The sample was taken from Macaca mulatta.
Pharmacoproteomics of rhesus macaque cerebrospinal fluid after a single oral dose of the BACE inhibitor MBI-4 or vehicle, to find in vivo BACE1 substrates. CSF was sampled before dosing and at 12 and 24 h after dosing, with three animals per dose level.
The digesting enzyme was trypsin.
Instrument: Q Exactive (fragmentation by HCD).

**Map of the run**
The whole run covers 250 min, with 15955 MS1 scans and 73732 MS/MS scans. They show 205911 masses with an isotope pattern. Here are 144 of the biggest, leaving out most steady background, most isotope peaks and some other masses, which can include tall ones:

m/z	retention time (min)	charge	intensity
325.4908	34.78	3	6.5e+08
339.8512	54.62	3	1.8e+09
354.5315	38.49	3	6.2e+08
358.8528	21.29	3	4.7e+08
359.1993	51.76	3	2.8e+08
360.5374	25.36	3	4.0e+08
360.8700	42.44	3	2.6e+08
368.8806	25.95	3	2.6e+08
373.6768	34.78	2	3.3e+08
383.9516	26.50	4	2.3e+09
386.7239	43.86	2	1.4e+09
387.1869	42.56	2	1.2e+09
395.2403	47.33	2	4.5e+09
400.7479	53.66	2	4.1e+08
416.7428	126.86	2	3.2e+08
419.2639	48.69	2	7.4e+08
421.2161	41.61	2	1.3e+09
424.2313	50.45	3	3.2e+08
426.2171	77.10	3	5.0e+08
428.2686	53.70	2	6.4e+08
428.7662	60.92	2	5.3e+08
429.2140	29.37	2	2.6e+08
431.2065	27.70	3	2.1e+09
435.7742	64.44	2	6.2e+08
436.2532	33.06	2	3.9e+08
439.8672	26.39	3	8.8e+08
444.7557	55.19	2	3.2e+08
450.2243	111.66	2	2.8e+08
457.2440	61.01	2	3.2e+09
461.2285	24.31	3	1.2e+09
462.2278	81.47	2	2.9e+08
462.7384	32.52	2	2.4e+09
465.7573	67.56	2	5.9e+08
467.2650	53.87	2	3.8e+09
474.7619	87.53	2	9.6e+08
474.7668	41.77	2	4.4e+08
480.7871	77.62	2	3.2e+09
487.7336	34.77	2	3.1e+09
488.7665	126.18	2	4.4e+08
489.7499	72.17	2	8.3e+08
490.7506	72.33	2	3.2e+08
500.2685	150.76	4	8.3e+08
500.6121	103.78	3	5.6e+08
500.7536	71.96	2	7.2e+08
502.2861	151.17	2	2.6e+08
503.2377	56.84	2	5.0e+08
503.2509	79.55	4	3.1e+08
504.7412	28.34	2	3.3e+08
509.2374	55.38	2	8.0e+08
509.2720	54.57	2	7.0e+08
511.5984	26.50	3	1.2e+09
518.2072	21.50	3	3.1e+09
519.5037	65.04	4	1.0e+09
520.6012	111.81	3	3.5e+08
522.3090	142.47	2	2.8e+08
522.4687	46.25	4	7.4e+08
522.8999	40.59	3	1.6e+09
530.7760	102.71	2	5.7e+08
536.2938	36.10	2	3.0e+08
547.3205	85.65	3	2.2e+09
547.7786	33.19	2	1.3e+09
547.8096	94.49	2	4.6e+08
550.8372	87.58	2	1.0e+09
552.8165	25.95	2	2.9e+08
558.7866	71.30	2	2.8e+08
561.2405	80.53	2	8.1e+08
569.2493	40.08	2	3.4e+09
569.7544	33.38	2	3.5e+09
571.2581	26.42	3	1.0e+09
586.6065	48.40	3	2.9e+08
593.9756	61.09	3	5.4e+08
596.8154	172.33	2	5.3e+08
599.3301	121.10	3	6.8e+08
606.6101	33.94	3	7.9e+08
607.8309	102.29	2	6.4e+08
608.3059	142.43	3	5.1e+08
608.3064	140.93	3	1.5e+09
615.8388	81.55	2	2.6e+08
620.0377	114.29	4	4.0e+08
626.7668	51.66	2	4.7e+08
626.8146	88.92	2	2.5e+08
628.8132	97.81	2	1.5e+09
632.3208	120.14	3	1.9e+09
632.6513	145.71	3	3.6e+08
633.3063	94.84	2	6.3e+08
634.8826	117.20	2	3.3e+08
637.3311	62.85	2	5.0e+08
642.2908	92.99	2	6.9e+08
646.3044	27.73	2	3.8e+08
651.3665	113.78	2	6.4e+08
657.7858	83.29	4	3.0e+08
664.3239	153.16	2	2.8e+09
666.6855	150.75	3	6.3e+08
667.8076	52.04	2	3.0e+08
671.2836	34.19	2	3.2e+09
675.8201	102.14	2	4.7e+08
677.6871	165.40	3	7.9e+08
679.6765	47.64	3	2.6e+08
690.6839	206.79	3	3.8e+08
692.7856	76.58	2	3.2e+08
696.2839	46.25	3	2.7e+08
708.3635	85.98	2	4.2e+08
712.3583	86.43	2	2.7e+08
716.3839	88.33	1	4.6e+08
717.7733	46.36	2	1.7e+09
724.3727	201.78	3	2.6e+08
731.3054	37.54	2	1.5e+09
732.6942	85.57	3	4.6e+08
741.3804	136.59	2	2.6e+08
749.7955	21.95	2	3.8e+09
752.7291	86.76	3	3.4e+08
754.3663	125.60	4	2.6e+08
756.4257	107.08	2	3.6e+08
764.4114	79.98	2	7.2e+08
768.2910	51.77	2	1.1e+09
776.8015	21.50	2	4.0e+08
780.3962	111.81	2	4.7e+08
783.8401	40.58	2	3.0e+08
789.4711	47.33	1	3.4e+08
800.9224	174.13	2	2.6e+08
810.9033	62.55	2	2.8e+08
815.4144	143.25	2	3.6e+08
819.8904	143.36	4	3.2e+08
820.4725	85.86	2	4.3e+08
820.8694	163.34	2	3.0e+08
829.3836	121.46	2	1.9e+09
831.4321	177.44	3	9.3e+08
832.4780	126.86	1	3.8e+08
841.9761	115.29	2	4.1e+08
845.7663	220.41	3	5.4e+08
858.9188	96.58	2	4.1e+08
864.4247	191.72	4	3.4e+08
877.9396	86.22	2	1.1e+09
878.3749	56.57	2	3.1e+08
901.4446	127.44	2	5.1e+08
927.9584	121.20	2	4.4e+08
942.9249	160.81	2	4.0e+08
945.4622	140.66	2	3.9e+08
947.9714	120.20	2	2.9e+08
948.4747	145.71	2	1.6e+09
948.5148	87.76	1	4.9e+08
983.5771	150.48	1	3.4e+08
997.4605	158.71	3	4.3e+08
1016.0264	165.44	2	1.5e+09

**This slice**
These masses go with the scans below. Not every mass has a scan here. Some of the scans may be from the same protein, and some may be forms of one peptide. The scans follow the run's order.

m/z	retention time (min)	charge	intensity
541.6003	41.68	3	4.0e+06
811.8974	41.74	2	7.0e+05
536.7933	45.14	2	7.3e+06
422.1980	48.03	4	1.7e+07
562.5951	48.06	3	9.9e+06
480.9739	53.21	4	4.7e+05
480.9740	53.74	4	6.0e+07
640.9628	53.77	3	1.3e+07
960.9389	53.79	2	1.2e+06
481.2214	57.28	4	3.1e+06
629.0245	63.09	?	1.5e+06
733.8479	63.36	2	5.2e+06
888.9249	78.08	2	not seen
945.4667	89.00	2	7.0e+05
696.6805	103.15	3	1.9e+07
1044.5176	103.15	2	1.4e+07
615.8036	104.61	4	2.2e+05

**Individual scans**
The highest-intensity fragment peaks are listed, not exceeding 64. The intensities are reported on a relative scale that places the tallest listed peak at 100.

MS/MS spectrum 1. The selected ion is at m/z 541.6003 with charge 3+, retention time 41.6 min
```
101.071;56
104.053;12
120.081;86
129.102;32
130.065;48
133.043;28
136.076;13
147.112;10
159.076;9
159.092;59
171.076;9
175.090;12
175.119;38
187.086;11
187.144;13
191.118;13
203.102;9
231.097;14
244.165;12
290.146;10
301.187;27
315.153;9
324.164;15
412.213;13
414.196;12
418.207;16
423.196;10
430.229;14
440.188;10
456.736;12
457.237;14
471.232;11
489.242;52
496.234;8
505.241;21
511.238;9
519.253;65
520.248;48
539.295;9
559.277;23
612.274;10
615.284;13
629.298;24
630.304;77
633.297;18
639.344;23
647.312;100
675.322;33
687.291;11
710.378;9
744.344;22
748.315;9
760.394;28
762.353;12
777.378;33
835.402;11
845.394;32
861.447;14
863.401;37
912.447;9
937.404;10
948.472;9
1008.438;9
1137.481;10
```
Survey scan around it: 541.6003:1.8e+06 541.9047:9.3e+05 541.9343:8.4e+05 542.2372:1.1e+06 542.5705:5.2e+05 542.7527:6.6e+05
Peak labels: 101.071 Q immonium | 159.076 int(TG) | 159.092 W immonium | 175.119 y(1) | 290.146 y(2) | 315.153 y(5)-H2O++ | 418.207 y(3) | 423.196 b(8)-H2O++ | 430.229 int(STLQ) | 471.232 b(5)-H2O | 489.242 b(5) | 519.253 y(4) | 629.298 y(5)-H2O | 647.312 y(5) | 675.322 b(6) | 744.344 b(7)-H2O | 760.394 y(6) | 762.353 b(7) | 835.402 a(8) | 845.394 b(8)-H2O | 861.447 y(7) | 863.401 b(8) | 948.472 y(8)
Putative IDs:
#1 RSTGSWSTLQTQDR (99%)
Source protein: Complement C2 (C2, F6YJW2)

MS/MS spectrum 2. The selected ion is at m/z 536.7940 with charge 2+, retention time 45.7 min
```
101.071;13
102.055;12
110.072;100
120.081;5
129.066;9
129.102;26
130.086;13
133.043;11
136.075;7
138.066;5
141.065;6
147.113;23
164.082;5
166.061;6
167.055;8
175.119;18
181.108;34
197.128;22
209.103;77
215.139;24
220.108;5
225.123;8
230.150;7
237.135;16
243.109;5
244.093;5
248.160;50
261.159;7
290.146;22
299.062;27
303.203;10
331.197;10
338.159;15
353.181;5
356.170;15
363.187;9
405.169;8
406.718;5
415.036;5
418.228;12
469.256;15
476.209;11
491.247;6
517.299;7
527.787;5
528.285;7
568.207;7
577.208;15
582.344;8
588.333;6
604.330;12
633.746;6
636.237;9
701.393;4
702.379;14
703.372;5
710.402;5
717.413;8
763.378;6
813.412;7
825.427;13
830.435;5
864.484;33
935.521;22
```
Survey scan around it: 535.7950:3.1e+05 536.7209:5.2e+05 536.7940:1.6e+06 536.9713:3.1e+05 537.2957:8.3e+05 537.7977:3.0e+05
Peak labels: 101.071 Q immonium | 110.072 H immonium | 120.081 F immonium | 129.102 y(1)-H2O | 130.086 y(1)-NH3 | 147.113 y(1) | 181.108 a(2) | 209.103 b(2) | 230.150 y(2)-H2O | 244.093 int(QD) | 248.160 y(2) | 261.159 int(FI) | 338.159 b(3)-H2O | 356.170 b(3) | 363.187 y(3) | 469.256 b(4) | 491.247 y(4) | 527.787 prec-H2O++ | 528.285 prec-NH3++ | 582.344 b(5) | 604.330 y(5) | 710.402 b(6) | 717.413 y(6) | 825.427 b(7) | 864.484 y(7) | 935.521 y(8)
Putative IDs:
#1 HAFILQDTK (99%)
Source protein: Complement C2 (C2, F6YJW2)

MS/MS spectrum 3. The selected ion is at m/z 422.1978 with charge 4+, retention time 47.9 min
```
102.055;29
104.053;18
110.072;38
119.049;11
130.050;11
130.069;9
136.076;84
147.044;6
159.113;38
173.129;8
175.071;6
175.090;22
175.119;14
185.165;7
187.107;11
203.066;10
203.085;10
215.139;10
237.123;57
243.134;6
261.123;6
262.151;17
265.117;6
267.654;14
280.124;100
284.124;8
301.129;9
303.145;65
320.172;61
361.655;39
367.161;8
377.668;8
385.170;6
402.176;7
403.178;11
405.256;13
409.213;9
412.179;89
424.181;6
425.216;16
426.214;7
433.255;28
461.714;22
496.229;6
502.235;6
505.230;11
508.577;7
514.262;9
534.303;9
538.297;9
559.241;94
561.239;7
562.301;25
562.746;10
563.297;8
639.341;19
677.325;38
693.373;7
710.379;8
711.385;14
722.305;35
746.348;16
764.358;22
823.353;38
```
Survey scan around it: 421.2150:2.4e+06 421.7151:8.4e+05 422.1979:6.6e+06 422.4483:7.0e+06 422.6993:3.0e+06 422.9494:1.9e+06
Peak labels: 102.055 E immonium | 110.072 H immonium | 136.076 Y immonium | 159.113 int(SV-CO) | 175.071 int(DS-CO) | 175.119 y(1) | 187.107 int(SV) | 203.066 int(DS) | 215.139 int(LE-CO) | 237.123 int(TY-CO) | 243.134 int(LE) | 262.151 y(2) | 265.117 int(TY) | 280.124 y(4)++ | 301.129 int(YH) | 303.145 b(2)-NH3 | 320.172 b(2) | 361.655 y(5)++ | 402.176 int(TYH) | 403.178 y(6)-H2O++ | 405.256 a(3) | 412.179 y(6)++ | 433.255 b(3) | 461.714 y(7)++ | 496.229 y(8)-H2O++ | 505.230 y(8)++ | 514.262 int(RLED) | 534.303 a(4) | 559.241 y(4) | 562.301 b(4) | 562.746 y(9)++ | 677.325 b(5) | 722.305 y(5) | 746.348 b(6)-H2O | 764.358 b(6) | 823.353 y(6)
Putative IDs:
#1 YRLEDSVTYHC[Carbamidomethyl]SR (99%)
Source protein: Complement C2 (C2, F6YJW2)

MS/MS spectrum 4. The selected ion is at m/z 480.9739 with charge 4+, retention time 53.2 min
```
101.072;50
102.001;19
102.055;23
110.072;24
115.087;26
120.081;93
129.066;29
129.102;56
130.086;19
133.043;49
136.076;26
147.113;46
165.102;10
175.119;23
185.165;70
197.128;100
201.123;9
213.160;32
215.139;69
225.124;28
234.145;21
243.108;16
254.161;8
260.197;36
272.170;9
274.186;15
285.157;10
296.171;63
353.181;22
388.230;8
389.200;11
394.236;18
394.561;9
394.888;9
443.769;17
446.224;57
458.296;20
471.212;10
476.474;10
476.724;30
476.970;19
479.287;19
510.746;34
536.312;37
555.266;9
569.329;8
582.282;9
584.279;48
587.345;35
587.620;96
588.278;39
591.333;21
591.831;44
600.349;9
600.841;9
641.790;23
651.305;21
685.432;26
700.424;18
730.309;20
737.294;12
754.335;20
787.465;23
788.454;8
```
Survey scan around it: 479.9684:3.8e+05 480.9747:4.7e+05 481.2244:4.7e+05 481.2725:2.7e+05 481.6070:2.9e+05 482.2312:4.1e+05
Peak labels: 101.072 Q immonium | 102.055 E immonium | 120.081 F immonium | 133.043 a(1) | 136.076 Y immonium | 175.119 y(1) | 254.161 y(2)-H2O | 272.170 y(2) | 296.171 y(4)++ | 389.200 y(6)++ | 446.224 y(7)++ | 476.474 prec-H2O++++ | 476.724 prec-NH3++++ | 476.970 prec-NH3++++ iso1 | 510.746 y(8)++ | 555.266 y(13)+++ | 584.279 y(9)++ | 587.620 y(14)+++ | 591.333 y(4) | 641.790 y(10)++ | 737.294 b(6)-NH3 | 754.335 b(6)
Putative IDs:
#1 C[Carbamidomethyl]PRPQDFENGEYRPR (99%)
Source protein: Complement C2 (C2, F6YJW2)

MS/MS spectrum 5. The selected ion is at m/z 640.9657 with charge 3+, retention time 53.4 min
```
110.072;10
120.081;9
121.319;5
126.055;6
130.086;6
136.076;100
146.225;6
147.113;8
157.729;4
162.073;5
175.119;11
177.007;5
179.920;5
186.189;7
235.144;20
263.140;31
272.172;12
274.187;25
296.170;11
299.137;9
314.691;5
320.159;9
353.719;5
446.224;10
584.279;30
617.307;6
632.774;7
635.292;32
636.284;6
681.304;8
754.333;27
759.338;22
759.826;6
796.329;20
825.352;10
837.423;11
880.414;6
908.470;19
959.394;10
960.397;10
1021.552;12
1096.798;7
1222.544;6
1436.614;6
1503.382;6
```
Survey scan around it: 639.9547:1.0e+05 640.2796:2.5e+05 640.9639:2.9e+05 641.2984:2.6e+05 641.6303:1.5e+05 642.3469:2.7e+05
Same neutral mass as scan 4, in a different charge state and at about the same time. Recurring here: that scan's b(6), y(1), y(2), y(4)++, y(7)++ and y(9)++.
Peak labels: 120.081 F immonium | 136.076 Y immonium | 175.119 y(1) | 272.172 y(2) | 296.170 y(4)++ | 320.159 b(5)++ | 446.224 y(7)++ | 584.279 y(9)++ | 635.292 prec-NH3+++ | 754.333 b(6) | 825.352 b(13)++
Putative IDs:
#1 C[Carbamidomethyl]PRPQDFENGEYRPR (90%)
Source protein: Complement C2 (C2, F6YJW2)

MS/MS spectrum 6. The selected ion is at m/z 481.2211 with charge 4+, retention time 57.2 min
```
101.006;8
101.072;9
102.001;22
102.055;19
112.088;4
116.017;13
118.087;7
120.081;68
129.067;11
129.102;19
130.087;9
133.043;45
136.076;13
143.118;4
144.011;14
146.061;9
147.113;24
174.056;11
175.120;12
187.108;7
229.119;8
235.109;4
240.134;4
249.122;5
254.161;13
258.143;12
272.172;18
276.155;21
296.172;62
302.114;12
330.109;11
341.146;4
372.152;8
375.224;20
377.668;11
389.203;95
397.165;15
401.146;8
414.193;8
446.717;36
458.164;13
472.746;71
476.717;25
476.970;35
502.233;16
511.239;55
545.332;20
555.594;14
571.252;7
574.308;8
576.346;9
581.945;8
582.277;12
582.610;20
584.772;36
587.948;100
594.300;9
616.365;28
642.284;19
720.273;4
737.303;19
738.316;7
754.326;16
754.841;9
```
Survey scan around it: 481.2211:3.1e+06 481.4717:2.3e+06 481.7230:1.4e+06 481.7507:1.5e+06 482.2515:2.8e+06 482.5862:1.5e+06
Against scan 5, the neutral mass is about 0.98 Da heavier. Shared peaks include scan 5's b(6), y(1), y(2) and y(4)++. Moved by the same mass, divided by the ion's charge: scan 5's y(7)++ to 446.717, y(9)++ to 584.772.
Peak labels: 101.072 Q immonium | 102.055 E immonium | 112.088 R-NH3 immonium | 120.081 F immonium | 133.043 a(1) | 136.076 Y immonium | 175.120 y(1) | 254.161 y(2)-H2O | 272.172 y(2) | 296.172 y(4)++ | 341.146 int(PQD) | 377.668 b(6)++ | 389.203 y(6)++ | 397.165 b(3)-NH3 | 414.193 b(3) | 446.717 y(7)++ | 476.717 prec-H2O++++ | 476.970 prec-NH3++++ | 502.233 y(8)-H2O++ | 511.239 b(4) | 555.594 y(13)+++ | 574.308 y(4)-NH3 | 584.772 y(9)++ | 587.948 y(14)+++ | 594.300 int(PRPQD) | 642.284 y(10)++ | 737.303 b(6)-NH3 | 754.326 b(6) | 754.841 y(12)++
Putative IDs:
#1 C[Carbamidomethyl]PRPQDFEN[Deamidated]GEYRPR (99%)
Source protein: Complement C2 (C2, F6YJW2)

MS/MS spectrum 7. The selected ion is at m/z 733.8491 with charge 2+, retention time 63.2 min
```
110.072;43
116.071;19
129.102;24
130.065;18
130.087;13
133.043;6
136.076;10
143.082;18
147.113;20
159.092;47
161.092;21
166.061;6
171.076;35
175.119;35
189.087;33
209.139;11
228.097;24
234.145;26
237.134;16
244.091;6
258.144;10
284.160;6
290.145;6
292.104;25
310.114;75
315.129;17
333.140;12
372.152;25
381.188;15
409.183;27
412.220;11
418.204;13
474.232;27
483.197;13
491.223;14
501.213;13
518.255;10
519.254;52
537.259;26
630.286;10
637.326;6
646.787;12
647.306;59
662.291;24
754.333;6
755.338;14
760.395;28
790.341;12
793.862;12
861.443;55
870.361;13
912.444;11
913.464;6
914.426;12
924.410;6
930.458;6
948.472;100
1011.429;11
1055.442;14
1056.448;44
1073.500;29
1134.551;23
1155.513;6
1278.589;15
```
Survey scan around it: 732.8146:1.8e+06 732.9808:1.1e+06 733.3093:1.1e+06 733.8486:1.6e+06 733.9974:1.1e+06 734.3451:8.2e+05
Against scan 1, the neutral mass is about 156.10 Da lighter. Shared peaks include that scan's y(1), y(2), y(3), y(4), y(5), y(6), y(7) and y(8). Moved by the same mass: that scan's b(5) to 333.140 (b(4) here).
Peak labels: 159.092 W immonium | 161.092 a(2) | 171.076 b(2)-H2O | 175.119 y(1) | 189.087 b(2) | 228.097 b(3)-H2O | 244.091 int(QD) | 290.145 y(2) | 315.129 b(4)-H2O | 333.140 b(4) | 418.204 y(3) | 501.213 b(5)-H2O | 519.254 y(4) | 630.286 y(5)-NH3 | 647.306 y(5) | 760.395 y(6) | 861.443 y(7) | 930.458 y(8)-H2O | 948.472 y(8) | 1134.551 y(9)
Putative IDs:
#1 STGSWSTLQTQDR (99%)
Source protein: Complement C2 (C2, F6YJW2)

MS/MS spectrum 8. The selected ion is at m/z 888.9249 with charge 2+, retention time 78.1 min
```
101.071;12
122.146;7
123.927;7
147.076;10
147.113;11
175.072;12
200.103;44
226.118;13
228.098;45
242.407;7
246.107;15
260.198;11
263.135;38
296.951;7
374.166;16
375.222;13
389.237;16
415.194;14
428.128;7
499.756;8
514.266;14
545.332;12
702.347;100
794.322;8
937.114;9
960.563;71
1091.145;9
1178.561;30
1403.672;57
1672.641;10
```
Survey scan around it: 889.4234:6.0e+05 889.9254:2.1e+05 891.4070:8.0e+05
Peak labels: 101.071 Q immonium | 147.076 a(2) | 147.113 y(1) | 175.072 b(2) | 200.103 int(AQ) | 226.118 int(QP) | 228.098 b(3)-H2O | 246.107 b(3) | 260.198 y(2) | 374.166 b(4) | 389.237 y(3) | 545.332 y(5) | 702.347 y(13)++ | 1178.561 y(11) | 1403.672 y(13)
Putative IDs:
#1 SSAQPQGSC[Carbamidomethyl]SLEGVEIK (99%)
Source protein: Complement C2 (C2, F6YJW2)

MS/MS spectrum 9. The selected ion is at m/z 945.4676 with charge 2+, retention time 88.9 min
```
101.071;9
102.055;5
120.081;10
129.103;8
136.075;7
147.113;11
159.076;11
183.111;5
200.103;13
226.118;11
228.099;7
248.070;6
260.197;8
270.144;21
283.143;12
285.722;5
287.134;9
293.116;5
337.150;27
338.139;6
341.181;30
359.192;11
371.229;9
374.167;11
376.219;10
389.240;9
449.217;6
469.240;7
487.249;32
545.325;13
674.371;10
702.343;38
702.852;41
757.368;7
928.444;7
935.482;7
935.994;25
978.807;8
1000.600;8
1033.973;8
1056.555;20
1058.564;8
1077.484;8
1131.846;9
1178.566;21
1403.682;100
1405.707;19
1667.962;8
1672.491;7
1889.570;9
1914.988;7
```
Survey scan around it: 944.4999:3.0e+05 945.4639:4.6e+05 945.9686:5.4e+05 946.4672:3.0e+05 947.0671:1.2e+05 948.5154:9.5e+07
Against scan 8, this peptide measures about 113.09 Da heavier. Recurring here: scan 8's y(1), y(2), y(3), y(5), y(11), y(13) and y(13)++. Shifted by that mass: scan 8's b(3) to 359.192 (b(4) here), b(4) to 487.249 (b(5) here).
Peak labels: 101.071 Q immonium | 102.055 E immonium | 129.103 y(1)-H2O | 147.113 y(1) | 159.076 int(SA) | 183.111 b(2)-H2O | 200.103 int(AQ) | 226.118 int(QP) | 248.070 int(SC[Carbamidomethyl]) | 260.197 y(2) | 270.144 b(3)-H2O | 287.134 int(SAQ) | 341.181 b(4)-H2O | 359.192 b(4) | 371.229 y(3)-H2O | 374.167 int(SSAQ) | 389.240 y(3) | 469.240 b(5)-H2O | 487.249 b(5) | 545.325 y(5) | 674.371 y(6) | 702.343 y(13)++ | 757.368 y(14)-H2O++ | 1178.566 y(11) | 1403.682 y(13)
Putative IDs:
#1 LSSAQPQGSC[Carbamidomethyl]SLEGVEIK (90%)
Source protein: Complement C2 (C2, F6YJW2)

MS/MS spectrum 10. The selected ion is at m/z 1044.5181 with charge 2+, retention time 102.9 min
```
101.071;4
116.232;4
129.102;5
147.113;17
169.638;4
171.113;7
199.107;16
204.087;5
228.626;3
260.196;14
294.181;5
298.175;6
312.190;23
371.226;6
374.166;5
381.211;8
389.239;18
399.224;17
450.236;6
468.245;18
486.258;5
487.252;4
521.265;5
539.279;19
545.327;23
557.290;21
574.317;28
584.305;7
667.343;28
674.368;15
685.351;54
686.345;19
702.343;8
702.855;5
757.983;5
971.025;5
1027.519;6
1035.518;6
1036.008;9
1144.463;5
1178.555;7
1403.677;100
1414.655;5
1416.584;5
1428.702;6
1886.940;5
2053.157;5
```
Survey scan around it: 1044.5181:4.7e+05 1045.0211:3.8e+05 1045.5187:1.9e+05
Relative to scan 9, this peptide measures about 198.10 Da heavier. Shared peaks include that scan's y(1), y(2), y(3), y(5), y(6), y(11), y(13) and y(13)++. Moved by the same mass: that scan's b(4) to 557.290 (b(6) here), b(5) to 685.351 (b(7) here).
Peak labels: 101.071 Q immonium | 129.102 y(1)-H2O | 147.113 y(1) | 171.113 a(2) | 199.107 b(2) | 260.196 y(2) | 294.181 b(3)-H2O | 298.175 int(PLS) | 312.190 b(3) | 371.226 y(3)-H2O | 374.166 int(SSAQ) | 381.211 b(4)-H2O | 389.239 y(3) | 399.224 b(4) | 468.245 b(5)-H2O | 486.258 b(5) | 539.279 b(6)-H2O | 545.327 y(5) | 557.290 b(6) | 584.305 int(PLSSAQ) | 667.343 b(7)-H2O | 674.368 y(6) | 685.351 b(7) | 702.343 y(13)++ | 1035.518 prec-H2O++ | 1036.008 prec-NH3++ | 1178.555 y(11) | 1403.677 y(13) | 1414.655 b(14)
Putative IDs:
#1 TPLSSAQPQGSC[Carbamidomethyl]SLEGVEIK (99%)
Source protein: Complement C2 (C2, F6YJW2)

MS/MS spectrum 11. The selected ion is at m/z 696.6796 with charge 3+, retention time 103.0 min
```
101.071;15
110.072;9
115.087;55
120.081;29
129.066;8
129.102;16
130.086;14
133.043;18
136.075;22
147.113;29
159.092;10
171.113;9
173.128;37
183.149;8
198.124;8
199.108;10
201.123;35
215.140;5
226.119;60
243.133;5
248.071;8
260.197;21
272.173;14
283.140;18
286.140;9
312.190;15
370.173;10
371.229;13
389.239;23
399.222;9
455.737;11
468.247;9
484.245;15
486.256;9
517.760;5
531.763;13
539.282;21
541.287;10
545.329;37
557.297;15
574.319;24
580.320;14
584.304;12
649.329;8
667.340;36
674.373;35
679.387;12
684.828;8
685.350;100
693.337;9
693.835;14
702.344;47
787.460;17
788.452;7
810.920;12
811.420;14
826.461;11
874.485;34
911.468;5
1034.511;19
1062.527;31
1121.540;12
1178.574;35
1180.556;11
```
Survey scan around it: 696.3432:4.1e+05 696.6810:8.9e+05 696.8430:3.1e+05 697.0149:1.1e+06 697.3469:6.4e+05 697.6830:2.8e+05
The same neutral mass as scan 10, at another charge and at about the same time. Shared peaks include that scan's b(7), y(1), y(2), y(3), y(5), y(6), y(11) and y(13)++.
Peak labels: 101.071 Q immonium | 129.102 y(1)-H2O | 130.086 y(1)-NH3 | 133.043 C(cam) immonium | 147.113 y(1) | 171.113 a(2) | 173.128 int(LS-CO) | 198.124 int(QP-CO) | 199.108 b(2) | 201.123 int(LS) | 215.140 int(LE-CO) | 226.119 int(QP) | 243.133 int(LE) | 248.071 int(SC[Carbamidomethyl]) | 260.197 y(2) | 283.140 int(PQG) | 286.140 int(EGV) | 312.190 b(3) | 370.173 int(PQGS) | 371.229 y(3)-H2O | 389.239 y(3) | 399.222 b(4) | 468.247 b(5)-H2O | 486.256 b(5) | 517.760 y(9)++ | 539.282 b(6)-H2O | 545.329 y(5) | 557.297 b(6) | 584.304 int(PLSSAQ) | 667.340 b(7)-H2O | 674.373 y(6) | 685.350 b(7) | 693.337 y(13)-H2O++ | 693.835 y(13)-NH3++ | 702.344 y(13)++ | 787.460 y(7) | 874.485 y(8) | 1034.511 y(9) | 1121.540 y(10) | 1178.574 y(11)
Putative IDs:
#1 TPLSSAQPQGSC[Carbamidomethyl]SLEGVEIK (99%)
Source protein: Complement C2 (C2, F6YJW2)

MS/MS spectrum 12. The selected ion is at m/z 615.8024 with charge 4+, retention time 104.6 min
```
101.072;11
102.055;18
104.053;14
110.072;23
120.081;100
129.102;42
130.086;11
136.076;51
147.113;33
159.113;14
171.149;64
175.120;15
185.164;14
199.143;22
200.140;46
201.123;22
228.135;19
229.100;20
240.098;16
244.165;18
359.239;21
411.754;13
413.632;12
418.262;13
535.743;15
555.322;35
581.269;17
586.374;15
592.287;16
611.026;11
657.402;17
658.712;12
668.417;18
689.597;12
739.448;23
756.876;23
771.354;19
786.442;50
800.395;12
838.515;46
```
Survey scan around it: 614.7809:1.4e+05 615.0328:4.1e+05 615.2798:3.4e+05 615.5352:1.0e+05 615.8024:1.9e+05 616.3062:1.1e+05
Peak labels: 102.055 E immonium | 104.053 M immonium | 110.072 H immonium | 175.120 y(1) | 359.239 y(3) | 535.743 b(9)++ | 581.269 y(10)-NH3++ | 586.374 y(5) | 592.287 b(10)++ | 657.402 y(6) | 771.354 b(13)++ | 786.442 y(7)
Putative IDs:
#1 M[Oxidation]STHARPIC[Carbamidomethyl]LPC[Carbamidomethyl]TMEANLALR with an M+2 precursor (75%)
#2 MSTHARP[Oxidation]IC[Carbamidomethyl]LPC[Carbamidomethyl]TMEANLALR with an M+2 precursor (10%)
The fragments leave the site open.
Source protein: Complement C2 (C2, F6YJW2)

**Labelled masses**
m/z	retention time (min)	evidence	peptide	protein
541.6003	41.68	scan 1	RSTGSWSTLQTQDR	Complement C2 (F6YJW2)
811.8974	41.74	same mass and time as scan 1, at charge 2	RSTGSWSTLQTQDR	Complement C2 (F6YJW2)
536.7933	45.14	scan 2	HAFILQDTK	Complement C2 (F6YJW2)
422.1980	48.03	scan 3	YRLEDSVTYHC[Carbamidomethyl]SR	Complement C2 (F6YJW2)
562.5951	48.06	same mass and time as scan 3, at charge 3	YRLEDSVTYHC[Carbamidomethyl]SR	Complement C2 (F6YJW2)
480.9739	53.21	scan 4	C[Carbamidomethyl]PRPQDFENGEYRPR	Complement C2 (F6YJW2)
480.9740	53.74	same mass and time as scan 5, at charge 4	C[Carbamidomethyl]PRPQDFENGEYRPR	Complement C2 (F6YJW2)
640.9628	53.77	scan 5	C[Carbamidomethyl]PRPQDFENGEYRPR	Complement C2 (F6YJW2)
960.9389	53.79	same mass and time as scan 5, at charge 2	C[Carbamidomethyl]PRPQDFENGEYRPR	Complement C2 (F6YJW2)
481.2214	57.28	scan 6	C[Carbamidomethyl]PRPQDFEN[Deamidated]GEYRPR	Complement C2 (F6YJW2)
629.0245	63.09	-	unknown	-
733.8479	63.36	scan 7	STGSWSTLQTQDR	Complement C2 (F6YJW2)
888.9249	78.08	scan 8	SSAQPQGSC[Carbamidomethyl]SLEGVEIK	Complement C2 (F6YJW2)
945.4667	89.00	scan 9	LSSAQPQGSC[Carbamidomethyl]SLEGVEIK	Complement C2 (F6YJW2)
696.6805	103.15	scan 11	TPLSSAQPQGSC[Carbamidomethyl]SLEGVEIK	Complement C2 (F6YJW2)
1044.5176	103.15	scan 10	TPLSSAQPQGSC[Carbamidomethyl]SLEGVEIK	Complement C2 (F6YJW2)
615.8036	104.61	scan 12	M[Oxidation]STHARPIC[Carbamidomethyl]LPC[Carbamidomethyl]TMEANLALR with an M+2 precursor (site uncertain)	Complement C2 (F6YJW2)

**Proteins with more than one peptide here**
- Scans 1, 2, 3, 4, 5, 6, 7, 8, 9, 10, 11 and 12: 9 peptides of Complement C2 (C2, F6YJW2). These scans cover residues 282-290, 420-440, 528-547, 579-592, 605-619 and 683-695 of its 1265 residues.